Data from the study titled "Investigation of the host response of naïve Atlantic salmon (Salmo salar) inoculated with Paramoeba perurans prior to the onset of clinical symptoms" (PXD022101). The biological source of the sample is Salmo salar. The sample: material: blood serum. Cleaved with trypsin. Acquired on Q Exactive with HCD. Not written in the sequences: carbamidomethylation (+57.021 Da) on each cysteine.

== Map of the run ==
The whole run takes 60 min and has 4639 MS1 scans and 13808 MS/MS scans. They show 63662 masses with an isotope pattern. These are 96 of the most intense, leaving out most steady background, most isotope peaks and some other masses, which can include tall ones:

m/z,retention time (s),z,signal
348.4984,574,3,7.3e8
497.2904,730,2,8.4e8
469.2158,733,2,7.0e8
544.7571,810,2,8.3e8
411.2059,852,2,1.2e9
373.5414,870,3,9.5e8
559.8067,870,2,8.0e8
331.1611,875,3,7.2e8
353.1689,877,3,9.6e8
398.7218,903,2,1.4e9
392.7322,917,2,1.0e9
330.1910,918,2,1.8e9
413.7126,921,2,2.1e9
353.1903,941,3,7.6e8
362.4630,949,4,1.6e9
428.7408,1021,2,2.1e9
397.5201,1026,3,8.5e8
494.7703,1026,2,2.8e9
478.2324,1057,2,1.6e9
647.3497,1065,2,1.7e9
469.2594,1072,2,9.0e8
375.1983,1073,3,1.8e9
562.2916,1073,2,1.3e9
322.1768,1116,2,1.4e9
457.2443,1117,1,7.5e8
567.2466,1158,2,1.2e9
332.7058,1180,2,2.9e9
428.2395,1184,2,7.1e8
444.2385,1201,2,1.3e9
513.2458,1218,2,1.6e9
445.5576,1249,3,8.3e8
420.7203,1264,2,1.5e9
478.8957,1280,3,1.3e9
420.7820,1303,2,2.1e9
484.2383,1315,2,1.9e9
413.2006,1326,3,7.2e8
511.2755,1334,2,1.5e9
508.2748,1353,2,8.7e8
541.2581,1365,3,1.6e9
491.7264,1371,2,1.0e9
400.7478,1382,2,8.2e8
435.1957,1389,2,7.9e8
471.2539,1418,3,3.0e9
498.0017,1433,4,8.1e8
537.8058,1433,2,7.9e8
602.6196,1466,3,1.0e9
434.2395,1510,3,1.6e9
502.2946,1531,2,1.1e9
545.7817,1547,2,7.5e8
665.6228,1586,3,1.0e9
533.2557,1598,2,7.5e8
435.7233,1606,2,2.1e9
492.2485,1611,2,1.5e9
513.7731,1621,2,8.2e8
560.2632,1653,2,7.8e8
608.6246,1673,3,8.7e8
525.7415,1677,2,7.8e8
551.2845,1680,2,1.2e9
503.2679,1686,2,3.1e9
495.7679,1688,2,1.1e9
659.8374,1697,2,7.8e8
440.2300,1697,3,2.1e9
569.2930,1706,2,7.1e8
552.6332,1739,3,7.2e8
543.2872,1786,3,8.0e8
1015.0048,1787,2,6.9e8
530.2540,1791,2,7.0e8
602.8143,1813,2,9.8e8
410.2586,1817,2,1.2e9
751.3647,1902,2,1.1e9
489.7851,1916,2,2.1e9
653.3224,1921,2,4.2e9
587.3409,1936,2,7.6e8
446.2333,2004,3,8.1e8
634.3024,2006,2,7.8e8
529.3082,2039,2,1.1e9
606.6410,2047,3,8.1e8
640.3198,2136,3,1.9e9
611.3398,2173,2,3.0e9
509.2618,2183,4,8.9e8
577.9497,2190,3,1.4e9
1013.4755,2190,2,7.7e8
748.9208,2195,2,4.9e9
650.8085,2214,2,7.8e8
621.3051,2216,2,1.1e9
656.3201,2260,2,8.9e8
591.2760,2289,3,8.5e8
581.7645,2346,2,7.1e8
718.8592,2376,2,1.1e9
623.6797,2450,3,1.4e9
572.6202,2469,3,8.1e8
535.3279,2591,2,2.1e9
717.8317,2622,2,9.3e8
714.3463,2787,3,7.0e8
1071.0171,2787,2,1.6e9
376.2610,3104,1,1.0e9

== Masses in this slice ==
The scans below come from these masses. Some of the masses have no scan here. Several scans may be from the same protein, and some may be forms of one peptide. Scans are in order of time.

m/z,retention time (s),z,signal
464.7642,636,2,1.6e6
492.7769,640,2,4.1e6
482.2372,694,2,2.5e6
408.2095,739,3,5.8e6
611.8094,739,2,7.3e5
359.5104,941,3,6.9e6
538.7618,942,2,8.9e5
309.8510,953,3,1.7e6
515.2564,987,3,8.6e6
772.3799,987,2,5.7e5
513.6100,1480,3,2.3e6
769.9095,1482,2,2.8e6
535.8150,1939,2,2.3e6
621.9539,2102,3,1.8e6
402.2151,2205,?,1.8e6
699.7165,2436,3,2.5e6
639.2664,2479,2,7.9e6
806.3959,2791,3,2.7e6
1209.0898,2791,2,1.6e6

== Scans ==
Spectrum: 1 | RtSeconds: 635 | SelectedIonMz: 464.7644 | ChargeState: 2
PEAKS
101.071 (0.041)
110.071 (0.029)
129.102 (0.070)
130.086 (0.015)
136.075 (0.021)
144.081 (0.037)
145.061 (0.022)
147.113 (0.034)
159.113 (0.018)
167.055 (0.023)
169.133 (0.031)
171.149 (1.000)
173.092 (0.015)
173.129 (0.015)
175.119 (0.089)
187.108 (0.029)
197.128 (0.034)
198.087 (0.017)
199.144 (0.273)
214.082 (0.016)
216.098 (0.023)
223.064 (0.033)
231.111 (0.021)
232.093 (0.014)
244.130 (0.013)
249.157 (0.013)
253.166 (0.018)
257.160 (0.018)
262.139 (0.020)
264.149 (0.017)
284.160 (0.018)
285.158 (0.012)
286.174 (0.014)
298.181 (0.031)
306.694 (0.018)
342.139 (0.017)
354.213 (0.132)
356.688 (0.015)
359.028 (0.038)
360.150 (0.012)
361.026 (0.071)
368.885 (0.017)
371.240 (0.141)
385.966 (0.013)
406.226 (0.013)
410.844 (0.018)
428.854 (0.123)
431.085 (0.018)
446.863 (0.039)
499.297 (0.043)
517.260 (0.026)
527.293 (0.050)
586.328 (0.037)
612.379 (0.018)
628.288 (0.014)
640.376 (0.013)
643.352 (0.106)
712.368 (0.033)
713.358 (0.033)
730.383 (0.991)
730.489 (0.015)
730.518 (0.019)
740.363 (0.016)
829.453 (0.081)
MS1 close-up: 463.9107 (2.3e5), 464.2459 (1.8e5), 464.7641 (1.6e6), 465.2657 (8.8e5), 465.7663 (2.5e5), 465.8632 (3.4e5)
Peak labels:
175.119  y1
371.240  y3
499.297  y4
586.328  y5
643.352  y6
730.383  y7
829.453  y8
199.144  b2
286.174  b3
257.160  y2-NH3
354.213  y3-NH3
285.158  y5-NH3^2+
712.368  y7-H2O
713.358  y7-NH3
356.688  y7-H2O^2+
406.226  y8-H2O^2+
171.149  a2
145.061  int(SG)
159.113  int(VS-CO)
169.133  int(PV-CO)
187.108  int(VS)
197.128  int(PV)
198.087  int(SQ-H2O)
214.082  int(SGS-H2O)
216.098  int(SQ)
232.093  int(SGS)
244.130  int(VSG)
360.150  int(SGSQ)
101.071  imm. Q
Interpretation: VVSGSQPVR (confidence 99%)
From: Basement membrane-specific heparan sulfate proteoglycan core protein (LOC106592278, A0ABM3CJF6)

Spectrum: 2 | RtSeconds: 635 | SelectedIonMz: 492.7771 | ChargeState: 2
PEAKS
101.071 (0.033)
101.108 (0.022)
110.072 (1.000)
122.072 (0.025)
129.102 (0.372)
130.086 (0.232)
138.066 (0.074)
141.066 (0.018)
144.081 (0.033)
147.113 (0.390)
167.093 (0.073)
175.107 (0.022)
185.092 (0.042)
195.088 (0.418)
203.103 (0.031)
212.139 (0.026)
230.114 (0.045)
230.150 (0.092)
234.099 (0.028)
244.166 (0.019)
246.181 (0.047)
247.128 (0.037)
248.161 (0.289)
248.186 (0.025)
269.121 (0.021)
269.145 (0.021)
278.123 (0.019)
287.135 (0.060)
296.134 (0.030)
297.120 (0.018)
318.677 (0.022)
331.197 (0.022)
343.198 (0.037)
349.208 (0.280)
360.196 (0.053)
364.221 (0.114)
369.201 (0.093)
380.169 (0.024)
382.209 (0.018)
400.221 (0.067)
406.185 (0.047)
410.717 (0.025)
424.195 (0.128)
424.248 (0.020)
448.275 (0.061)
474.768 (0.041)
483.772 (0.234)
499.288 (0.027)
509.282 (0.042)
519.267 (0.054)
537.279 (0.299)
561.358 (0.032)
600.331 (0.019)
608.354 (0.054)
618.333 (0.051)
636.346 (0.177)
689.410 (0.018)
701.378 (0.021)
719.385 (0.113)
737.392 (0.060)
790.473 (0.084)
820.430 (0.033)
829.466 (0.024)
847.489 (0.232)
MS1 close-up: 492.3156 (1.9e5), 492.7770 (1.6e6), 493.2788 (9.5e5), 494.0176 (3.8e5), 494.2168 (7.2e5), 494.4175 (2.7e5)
Peak labels:
147.113  y1
248.161  y2
349.208  y3
448.275  y4
561.358  y5
790.473  y7
847.489  y8
424.248  y8^2+
195.088  b2
296.134  b3
424.195  b4
537.279  b5
269.145  b5^2+
636.346  b6
318.677  b6^2+
737.392  b7
369.201  b7^2+
129.102  y1-H2O
130.086  y1-NH3
230.150  y2-H2O
331.197  y3-H2O
278.123  b3-H2O
406.185  b4-H2O
519.267  b5-H2O
618.333  b6-H2O
719.385  b7-H2O
360.196  b7-H2O^2+
820.430  b8-H2O
410.717  b8-H2O^2+
167.093  a2
509.282  a5
608.354  a6
483.772  p-H2O^2+
175.107  int(TT-CO)
185.092  int(TT-H2O)
203.103  int(TT)
230.114  int(TQ)
287.135  int(GTQ)
343.198  int(TQL)
400.221  int(GTQL)
101.071  imm. Q
101.108  imm. K
110.072  imm. H
Interpretation: HGTQLVTTK (confidence 99%)
From: Basement membrane-specific heparan sulfate proteoglycan core protein (LOC106592278, A0ABM3CJF6)

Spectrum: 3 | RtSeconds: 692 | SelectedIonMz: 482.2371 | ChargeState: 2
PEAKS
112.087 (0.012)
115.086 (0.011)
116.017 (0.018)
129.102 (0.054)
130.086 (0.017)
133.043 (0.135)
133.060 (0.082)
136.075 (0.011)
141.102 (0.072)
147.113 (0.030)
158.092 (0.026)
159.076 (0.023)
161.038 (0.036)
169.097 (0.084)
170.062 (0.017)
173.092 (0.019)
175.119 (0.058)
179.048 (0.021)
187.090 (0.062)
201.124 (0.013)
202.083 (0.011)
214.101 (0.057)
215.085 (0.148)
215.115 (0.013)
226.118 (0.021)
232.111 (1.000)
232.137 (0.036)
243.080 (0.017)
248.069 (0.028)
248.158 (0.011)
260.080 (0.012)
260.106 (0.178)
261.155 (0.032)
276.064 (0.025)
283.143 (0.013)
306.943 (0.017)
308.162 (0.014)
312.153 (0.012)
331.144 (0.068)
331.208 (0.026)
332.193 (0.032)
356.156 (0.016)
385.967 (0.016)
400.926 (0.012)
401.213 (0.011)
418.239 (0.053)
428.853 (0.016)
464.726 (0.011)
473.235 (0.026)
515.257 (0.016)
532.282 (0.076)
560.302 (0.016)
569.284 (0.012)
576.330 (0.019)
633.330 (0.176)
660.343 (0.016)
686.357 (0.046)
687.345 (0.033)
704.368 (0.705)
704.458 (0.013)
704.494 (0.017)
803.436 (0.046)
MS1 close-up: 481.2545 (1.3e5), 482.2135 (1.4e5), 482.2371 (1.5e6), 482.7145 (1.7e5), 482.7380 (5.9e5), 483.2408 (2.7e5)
Peak labels:
175.119  y1
232.137  y2
331.208  y3
418.239  y4
532.282  y5
633.330  y6
704.368  y7
803.436  y8
260.106  b2
331.144  b3
158.092  y1-NH3
215.115  y2-NH3
401.213  y4-NH3
515.257  y5-NH3
308.162  y6-H2O^2+
686.357  y7-H2O
687.345  y7-NH3
133.043  a1
232.111  a2
473.235  p-H2O^2+
173.092  int(AT)
202.083  int(NS)
112.087  imm. R-NH3
Interpretation: CVATNSVGR (confidence 99%)
From: Basement membrane-specific heparan sulfate proteoglycan core protein (LOC106592278, A0ABM3CJF6)

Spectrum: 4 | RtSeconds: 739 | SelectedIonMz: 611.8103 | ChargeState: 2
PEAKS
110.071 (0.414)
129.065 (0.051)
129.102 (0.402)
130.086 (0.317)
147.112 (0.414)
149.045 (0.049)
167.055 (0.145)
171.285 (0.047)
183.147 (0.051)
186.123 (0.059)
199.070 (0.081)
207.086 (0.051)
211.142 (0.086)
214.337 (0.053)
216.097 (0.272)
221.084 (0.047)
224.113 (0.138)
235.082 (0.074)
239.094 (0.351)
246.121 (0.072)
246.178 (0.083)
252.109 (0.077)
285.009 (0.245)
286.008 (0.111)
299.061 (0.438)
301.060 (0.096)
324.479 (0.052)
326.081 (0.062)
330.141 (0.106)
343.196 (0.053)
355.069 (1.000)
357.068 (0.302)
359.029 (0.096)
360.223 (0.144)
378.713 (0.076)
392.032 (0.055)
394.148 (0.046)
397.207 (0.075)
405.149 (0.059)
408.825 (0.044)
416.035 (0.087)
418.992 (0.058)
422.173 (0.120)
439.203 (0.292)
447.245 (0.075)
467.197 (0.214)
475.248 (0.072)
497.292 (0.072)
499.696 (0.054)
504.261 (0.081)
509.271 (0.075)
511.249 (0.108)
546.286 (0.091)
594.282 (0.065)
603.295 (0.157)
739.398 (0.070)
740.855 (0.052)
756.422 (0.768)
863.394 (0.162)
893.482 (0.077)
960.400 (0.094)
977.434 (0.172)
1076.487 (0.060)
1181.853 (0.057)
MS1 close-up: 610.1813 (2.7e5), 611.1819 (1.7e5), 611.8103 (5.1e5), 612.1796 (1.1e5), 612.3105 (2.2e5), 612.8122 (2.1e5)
Peak labels:
147.112  y1
246.178  y2
360.223  y3
475.248  y4
546.286  y5
756.422  y7
378.713  y7^2+
893.482  y8
447.245  y8^2+
504.261  y9^2+
216.097  b2
330.141  b3
467.197  b4
863.394  b8
977.434  b9
129.102  y1-H2O
130.086  y1-NH3
343.196  y3-NH3
739.398  y7-NH3
199.070  b2-NH3
439.203  a4
603.295  p-NH3^2+
183.147  int(PL-CO)
211.142  int(PL)
224.113  int(NH-CO)
252.109  int(NH)
397.207  int(PLAD)
511.249  int(PLADN)
110.071  imm. H
Interpretation: TNNHPLADNVK (confidence 99%)
From: Basement membrane-specific heparan sulfate proteoglycan core protein (LOC106592278, A0ABM3CJF6)

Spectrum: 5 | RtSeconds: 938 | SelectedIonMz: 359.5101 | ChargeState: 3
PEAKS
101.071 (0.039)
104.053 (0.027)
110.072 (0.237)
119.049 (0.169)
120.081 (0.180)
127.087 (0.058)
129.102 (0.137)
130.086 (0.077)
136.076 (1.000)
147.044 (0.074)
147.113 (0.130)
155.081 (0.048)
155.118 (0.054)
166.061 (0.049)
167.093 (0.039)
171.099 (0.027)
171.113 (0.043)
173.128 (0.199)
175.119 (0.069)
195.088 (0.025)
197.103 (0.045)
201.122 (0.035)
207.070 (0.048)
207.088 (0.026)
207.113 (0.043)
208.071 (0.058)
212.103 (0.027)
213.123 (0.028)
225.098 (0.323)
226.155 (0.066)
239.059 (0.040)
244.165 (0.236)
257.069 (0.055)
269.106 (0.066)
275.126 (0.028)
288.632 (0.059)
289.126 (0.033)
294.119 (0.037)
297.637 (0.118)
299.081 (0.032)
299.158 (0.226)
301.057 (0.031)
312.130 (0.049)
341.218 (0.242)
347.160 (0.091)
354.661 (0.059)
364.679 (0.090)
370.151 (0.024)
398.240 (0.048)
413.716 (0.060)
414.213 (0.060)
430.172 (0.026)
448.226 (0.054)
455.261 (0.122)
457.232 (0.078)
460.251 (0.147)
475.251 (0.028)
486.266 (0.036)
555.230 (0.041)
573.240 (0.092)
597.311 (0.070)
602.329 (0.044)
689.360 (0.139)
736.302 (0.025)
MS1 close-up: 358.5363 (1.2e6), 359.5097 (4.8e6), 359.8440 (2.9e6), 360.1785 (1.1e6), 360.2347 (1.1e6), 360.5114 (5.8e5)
Peak labels:
147.113  y1
244.165  y2
341.218  y3
171.113  y3^2+
398.240  y4
455.261  y5
602.329  y6
689.360  y7
413.716  y8^2+
457.232  y9^2+
736.302  b7
129.102  y1-H2O
130.086  y1-NH3
226.155  y2-H2O
448.226  y9-H2O^2+
370.151  b3-H2O
127.087  int(GP-CO)
155.081  int(GP)
197.103  int(SH-CO)
207.088  int(SH-H2O)
212.103  int(GGP)
225.098  int(SH)
294.119  int(SHS-H2O)
312.130  int(SHS)
110.072  imm. H
120.081  imm. F
136.076  imm. Y
Interpretation: YSHSFGGPPK (confidence 99%)
From: Alpha-2-antiplasmin isoform X1 (LOC106612935, A0A1S3T0F6)

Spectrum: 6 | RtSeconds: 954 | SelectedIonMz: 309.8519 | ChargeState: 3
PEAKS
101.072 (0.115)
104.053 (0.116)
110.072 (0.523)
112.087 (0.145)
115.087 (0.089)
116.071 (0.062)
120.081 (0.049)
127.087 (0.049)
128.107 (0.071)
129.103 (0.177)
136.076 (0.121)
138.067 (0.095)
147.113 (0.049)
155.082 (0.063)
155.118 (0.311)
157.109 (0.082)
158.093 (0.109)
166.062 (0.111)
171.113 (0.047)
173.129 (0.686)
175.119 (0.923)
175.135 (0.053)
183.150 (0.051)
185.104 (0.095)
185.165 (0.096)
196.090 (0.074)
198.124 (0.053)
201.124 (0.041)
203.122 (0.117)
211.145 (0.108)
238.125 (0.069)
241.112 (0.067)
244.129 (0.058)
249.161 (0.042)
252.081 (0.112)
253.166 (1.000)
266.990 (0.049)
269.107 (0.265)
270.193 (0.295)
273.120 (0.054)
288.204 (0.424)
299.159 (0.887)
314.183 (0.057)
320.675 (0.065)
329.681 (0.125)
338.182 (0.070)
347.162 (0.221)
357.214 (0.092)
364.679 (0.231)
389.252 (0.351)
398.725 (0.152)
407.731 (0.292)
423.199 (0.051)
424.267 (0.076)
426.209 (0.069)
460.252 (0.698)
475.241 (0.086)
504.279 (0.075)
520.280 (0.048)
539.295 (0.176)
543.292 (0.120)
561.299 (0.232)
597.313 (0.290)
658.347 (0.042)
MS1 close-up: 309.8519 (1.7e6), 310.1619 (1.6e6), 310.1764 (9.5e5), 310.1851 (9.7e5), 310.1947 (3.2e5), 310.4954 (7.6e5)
Peak labels:
175.119  y1
288.204  y2
389.252  y3
504.279  y4
561.299  y5
658.347  y6
329.681  y6^2+
407.731  y7^2+
270.193  b2
424.267  b4
539.295  b5
320.675  b6^2+
157.109  y1-H2O
158.093  y1-NH3
244.129  y4-NH3^2+
543.292  y5-H2O
398.725  y7-H2O^2+
253.166  b2-NH3
127.087  b2-NH3^2+
426.209  int(RPGD)
112.087  imm. R-NH3
Interpretation: LRPGDTLR (confidence 99%)
From: Basement membrane-specific heparan sulfate proteoglycan core protein (LOC106592278, A0ABM3CJF6)

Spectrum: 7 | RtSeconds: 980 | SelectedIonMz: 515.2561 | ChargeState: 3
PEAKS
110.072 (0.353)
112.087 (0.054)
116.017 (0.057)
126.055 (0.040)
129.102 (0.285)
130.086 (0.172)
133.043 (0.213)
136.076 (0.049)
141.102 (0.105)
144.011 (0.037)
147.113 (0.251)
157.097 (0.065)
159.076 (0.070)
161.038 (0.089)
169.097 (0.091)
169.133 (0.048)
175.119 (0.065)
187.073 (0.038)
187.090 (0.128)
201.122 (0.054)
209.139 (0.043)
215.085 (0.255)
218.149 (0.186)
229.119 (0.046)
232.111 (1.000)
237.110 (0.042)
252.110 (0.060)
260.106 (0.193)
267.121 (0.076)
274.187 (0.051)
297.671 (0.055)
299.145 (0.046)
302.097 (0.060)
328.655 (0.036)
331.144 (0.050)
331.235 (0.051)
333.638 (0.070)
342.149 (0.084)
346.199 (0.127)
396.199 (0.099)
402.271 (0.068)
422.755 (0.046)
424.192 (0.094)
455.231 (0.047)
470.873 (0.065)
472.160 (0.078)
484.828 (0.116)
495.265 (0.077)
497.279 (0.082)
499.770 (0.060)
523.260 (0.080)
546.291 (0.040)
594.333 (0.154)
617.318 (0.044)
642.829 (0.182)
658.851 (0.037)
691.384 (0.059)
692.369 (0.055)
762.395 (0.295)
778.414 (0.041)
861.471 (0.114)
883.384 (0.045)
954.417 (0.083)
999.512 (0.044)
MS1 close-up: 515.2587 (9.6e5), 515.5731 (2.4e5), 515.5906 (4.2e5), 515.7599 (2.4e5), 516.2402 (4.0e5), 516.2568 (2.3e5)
Peak labels:
147.113  y1
218.149  y2
331.235  y3
402.271  y4
762.395  y8
861.471  y9
499.770  y10^2+
642.829  y13^2+
692.369  y14^2+
260.106  b2
331.144  b3
342.149  b6^2+
129.102  y1-H2O
130.086  y1-NH3
201.122  y2-NH3
333.638  b6-NH3^2+
133.043  a1
232.111  a2
157.097  int(VG)
252.110  int(NH)
424.192  int(ATNH)
110.072  imm. H
Interpretation: CVATNHVGSSEALAK (confidence 99%)
From: Basement membrane-specific heparan sulfate proteoglycan core protein (LOC106592278, A0ABM3CJF6)

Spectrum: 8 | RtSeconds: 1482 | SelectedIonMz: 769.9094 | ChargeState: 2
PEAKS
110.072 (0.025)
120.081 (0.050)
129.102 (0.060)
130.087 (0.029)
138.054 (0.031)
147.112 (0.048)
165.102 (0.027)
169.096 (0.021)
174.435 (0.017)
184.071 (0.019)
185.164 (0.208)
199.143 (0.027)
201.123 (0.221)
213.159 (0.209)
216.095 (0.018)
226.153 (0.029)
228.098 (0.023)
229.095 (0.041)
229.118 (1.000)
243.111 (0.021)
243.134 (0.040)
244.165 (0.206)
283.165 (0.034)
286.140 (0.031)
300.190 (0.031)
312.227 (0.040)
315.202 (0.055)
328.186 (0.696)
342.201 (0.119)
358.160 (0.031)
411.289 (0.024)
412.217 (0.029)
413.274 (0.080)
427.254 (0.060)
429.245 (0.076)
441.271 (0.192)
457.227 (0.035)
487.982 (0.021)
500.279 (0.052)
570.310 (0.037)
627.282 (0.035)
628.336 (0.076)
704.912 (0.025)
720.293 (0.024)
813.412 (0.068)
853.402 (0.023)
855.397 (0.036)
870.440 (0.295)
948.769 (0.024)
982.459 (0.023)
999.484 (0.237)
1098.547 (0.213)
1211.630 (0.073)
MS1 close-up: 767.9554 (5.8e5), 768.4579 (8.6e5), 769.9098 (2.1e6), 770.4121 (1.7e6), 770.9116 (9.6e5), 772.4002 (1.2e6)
Peak labels:
147.112  y1
244.165  y2
315.202  y3
429.245  y4
500.279  y5
628.336  y7
813.412  y9
870.440  y10
999.484  y11
1098.547  y12
1211.630  y13
229.118  b2
328.186  b3
441.271  b4
129.102  y1-H2O
130.087  y1-NH3
226.153  y2-H2O
412.217  y4-NH3
982.459  y11-NH3
201.123  a2
300.190  a3
413.274  a4
169.096  int(AP)
185.164  int(VI-CO)
213.159  int(VI)
286.140  int(VEG)
312.227  int(VIV)
342.201  int(EVI)
Interpretation: VEVIVEGGQGAANAPK (confidence 99%)
From: Basement membrane-specific heparan sulfate proteoglycan core protein (LOC106592278, A0ABM3CJF6)

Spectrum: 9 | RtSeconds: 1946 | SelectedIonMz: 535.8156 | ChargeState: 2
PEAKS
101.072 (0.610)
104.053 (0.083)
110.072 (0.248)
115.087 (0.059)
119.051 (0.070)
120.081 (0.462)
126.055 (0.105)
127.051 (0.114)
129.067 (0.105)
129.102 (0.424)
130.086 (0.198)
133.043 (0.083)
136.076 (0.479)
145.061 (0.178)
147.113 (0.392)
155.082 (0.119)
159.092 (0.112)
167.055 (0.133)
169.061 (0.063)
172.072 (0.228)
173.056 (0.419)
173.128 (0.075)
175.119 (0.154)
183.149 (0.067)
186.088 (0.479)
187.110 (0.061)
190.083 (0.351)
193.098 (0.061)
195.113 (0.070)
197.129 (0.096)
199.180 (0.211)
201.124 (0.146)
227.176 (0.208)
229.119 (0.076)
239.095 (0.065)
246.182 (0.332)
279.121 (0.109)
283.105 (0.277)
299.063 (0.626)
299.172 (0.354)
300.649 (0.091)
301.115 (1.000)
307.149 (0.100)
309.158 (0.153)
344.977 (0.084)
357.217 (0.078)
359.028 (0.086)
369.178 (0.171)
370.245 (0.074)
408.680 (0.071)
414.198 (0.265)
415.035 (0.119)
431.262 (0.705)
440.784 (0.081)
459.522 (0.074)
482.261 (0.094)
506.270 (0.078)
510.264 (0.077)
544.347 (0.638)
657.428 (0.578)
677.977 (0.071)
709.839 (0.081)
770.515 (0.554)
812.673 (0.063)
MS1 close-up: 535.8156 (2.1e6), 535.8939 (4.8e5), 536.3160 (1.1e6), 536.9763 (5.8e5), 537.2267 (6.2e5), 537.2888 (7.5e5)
Peak labels:
147.113  y1
246.182  y2
431.262  y4
544.347  y5
657.428  y6
770.515  y7
173.056  b2
301.115  b3
414.198  b4
129.102  y1-H2O
130.086  y1-NH3
357.217  y3-NH3
283.105  b3-H2O
145.061  a2
186.088  int(GQ)
199.180  int(LL-CO)
227.176  int(LL)
299.172  int(GQL)
101.072  imm. Q
Interpretation: DGQLLIGQVK (confidence 99%)
From: Basement membrane-specific heparan sulfate proteoglycan core protein (LOC106592278, A0ABM3CJF6)

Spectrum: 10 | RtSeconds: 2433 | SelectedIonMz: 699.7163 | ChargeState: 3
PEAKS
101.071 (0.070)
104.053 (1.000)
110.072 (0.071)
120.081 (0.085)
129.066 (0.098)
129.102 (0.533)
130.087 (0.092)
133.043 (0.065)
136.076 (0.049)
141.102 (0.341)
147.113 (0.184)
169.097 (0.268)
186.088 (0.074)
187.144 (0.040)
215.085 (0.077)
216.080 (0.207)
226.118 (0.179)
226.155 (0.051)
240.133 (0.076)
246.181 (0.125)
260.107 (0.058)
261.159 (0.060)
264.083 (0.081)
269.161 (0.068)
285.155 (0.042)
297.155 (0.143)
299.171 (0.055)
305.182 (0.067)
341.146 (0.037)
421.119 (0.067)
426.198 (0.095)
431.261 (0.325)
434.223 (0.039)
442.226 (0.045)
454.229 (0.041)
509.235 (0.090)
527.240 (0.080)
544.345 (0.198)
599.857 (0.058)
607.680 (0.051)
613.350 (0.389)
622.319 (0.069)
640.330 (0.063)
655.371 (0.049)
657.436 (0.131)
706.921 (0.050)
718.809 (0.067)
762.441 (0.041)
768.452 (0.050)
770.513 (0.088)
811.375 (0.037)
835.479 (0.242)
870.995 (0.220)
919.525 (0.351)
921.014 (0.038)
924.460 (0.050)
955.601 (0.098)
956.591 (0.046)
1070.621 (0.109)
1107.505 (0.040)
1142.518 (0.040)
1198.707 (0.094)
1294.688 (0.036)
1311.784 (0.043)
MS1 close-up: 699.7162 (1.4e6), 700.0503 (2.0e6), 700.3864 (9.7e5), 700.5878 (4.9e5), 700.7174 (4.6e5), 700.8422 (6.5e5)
Compared with scan 9, the neutral mass is about 1026.51 Da heavier. The peaks in common include that scan's y1, y2, y4, y5, y6 and y7.
Peak labels:
147.113  y1
246.181  y2
431.261  y4
544.345  y5
657.436  y6
770.513  y7
955.601  y9
1070.621  y10
1198.707  y11
599.857  y11^2+
706.921  y13^2+
835.479  y16^2+
870.995  y17^2+
919.525  y18^2+
613.350  y18^3+
129.066  b2
260.107  b3
129.102  y1-H2O
130.087  y1-NH3
762.441  y14-H2O^2+
101.071  a2
141.102  int(PA-CO)
169.097  int(PA)
186.088  int(GQ)
226.118  int(PAG)
285.155  int(GQV)
297.155  int(PAGA)
299.171  int(GQL)
426.198  int(PAGAE)
104.053  imm. M
Interpretation: AGMPAGAETIKDGQLLIGQVK (confidence 99%)
From: Basement membrane-specific heparan sulfate proteoglycan core protein (LOC106592278, A0ABM3CJF6)

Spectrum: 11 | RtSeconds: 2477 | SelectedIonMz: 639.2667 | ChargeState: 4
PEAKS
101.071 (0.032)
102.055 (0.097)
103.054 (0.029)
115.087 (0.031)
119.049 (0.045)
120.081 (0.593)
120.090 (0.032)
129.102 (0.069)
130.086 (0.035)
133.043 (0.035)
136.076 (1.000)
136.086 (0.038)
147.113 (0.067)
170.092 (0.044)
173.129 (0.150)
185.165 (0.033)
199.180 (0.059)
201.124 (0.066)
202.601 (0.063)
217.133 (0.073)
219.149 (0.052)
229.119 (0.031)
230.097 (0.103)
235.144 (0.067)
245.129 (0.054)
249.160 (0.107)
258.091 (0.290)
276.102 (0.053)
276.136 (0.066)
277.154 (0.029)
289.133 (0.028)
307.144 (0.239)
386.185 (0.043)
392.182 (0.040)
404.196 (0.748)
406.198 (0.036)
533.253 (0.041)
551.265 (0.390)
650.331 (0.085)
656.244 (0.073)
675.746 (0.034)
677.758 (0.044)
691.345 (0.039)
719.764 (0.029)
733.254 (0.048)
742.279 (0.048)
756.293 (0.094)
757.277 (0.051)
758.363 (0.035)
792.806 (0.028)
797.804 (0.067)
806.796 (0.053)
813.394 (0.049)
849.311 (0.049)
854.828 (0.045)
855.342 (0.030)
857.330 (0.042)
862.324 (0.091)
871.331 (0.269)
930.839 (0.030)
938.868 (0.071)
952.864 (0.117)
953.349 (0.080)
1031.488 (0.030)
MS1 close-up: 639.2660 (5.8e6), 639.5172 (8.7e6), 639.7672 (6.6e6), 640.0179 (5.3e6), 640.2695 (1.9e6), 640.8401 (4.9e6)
Peak labels: no ion series assigned
Interpretation: no confident match

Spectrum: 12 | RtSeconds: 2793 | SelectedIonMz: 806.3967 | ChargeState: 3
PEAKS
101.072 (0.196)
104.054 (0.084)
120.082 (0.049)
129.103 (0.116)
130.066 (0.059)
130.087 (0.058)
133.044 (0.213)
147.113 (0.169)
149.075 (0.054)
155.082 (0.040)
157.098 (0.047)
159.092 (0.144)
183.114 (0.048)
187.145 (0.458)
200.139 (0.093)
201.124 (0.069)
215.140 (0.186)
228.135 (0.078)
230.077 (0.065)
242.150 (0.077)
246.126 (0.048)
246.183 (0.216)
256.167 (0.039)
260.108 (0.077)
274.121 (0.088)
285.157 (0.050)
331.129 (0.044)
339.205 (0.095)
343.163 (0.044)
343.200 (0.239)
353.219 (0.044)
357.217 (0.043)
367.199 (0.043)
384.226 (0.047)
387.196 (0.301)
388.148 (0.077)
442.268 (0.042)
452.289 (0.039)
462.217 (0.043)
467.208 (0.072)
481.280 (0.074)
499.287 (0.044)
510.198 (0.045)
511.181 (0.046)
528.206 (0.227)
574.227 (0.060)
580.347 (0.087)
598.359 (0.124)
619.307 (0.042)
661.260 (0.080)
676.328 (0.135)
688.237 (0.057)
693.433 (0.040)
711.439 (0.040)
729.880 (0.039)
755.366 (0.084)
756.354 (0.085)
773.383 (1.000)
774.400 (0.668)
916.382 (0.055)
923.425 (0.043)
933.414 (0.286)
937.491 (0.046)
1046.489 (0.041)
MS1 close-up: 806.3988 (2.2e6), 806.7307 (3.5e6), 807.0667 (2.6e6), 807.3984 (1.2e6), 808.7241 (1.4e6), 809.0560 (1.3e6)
Peak labels:
147.113  y1
246.183  y2
619.307  y6
676.328  y7
773.383  y8
387.196  y8^2+
933.414  y9
467.208  y9^2+
1046.489  y10
215.140  b2
343.200  b3
442.268  b4
499.287  b5
598.359  b6
711.439  b7
129.103  y1-H2O
130.087  y1-NH3
755.366  y8-H2O
756.354  y8-NH3
916.382  y9-NH3
481.280  b5-H2O
580.347  b6-H2O
693.433  b7-H2O
187.145  a2
155.082  int(PG)
157.098  int(VG)
183.114  int(IS-H2O)
200.139  int(QV-CO)
201.124  int(IS)
228.135  int(QV)
230.077  int(ND)
242.150  int(IQ)
246.126  int(SW-CO)
256.167  int(VGV)
274.121  int(SW)
285.157  int(QVG)
331.129  int(TND)
343.163  int(NDL)
357.217  int(GVIS)
384.226  int(QVGV)
388.148  int(GTND)
528.206  int(PGGNSD)
101.072  imm. Q
133.044  imm. C(cam)
159.092  imm. W
Interpretation: TIQVGVISWGTNDLCPGGNSDVK (confidence 99%)
From: C3/C5 convertase (LOC106563698, A0A1S3L2E5)

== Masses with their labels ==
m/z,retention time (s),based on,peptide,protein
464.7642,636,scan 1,VVSGSQPVR,Basement membrane-specific heparan sulfate proteoglycan core protein (A0ABM3CJF6)
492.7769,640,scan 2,HGTQLVTTK,Basement membrane-specific heparan sulfate proteoglycan core protein (A0ABM3CJF6)
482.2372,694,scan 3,CVATNSVGR,Basement membrane-specific heparan sulfate proteoglycan core protein (A0ABM3CJF6)
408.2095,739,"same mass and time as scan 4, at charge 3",TNNHPLADNVK,Basement membrane-specific heparan sulfate proteoglycan core protein (A0ABM3CJF6)
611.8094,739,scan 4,TNNHPLADNVK,Basement membrane-specific heparan sulfate proteoglycan core protein (A0ABM3CJF6)
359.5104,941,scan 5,YSHSFGGPPK,Alpha-2-antiplasmin isoform X1 (A0A1S3T0F6)
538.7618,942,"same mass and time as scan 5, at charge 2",YSHSFGGPPK,Alpha-2-antiplasmin isoform X1 (A0A1S3T0F6)
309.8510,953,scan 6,LRPGDTLR,Basement membrane-specific heparan sulfate proteoglycan core protein (A0ABM3CJF6)
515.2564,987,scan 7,CVATNHVGSSEALAK,Basement membrane-specific heparan sulfate proteoglycan core protein (A0ABM3CJF6)
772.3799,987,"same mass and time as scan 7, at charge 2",CVATNHVGSSEALAK,Basement membrane-specific heparan sulfate proteoglycan core protein (A0ABM3CJF6)
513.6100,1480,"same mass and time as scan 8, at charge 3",VEVIVEGGQGAANAPK,Basement membrane-specific heparan sulfate proteoglycan core protein (A0ABM3CJF6)
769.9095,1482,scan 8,VEVIVEGGQGAANAPK,Basement membrane-specific heparan sulfate proteoglycan core protein (A0ABM3CJF6)
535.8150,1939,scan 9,DGQLLIGQVK,Basement membrane-specific heparan sulfate proteoglycan core protein (A0ABM3CJF6)
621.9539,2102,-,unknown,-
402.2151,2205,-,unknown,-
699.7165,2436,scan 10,AGMPAGAETIKDGQLLIGQVK,Basement membrane-specific heparan sulfate proteoglycan core protein (A0ABM3CJF6)
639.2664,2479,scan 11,unknown,-
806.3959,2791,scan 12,TIQVGVISWGTNDLCPGGNSDVK,C3/C5 convertase (A0A1S3L2E5)
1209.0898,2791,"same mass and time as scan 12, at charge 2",TIQVGVISWGTNDLCPGGNSDVK,C3/C5 convertase (A0A1S3L2E5)

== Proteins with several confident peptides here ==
- Scans 1, 2, 3, 4, 6, 7, 8, 9 and 10: 9 peptides of Basement membrane-specific heparan sulfate proteoglycan core protein (LOC106592278, A0ABM3CJF6). These scans cover residues 45-53, 59-69, 92-100, 150-158, 193-208, 308-315, 336-356 and 365-379 of its 384 residues.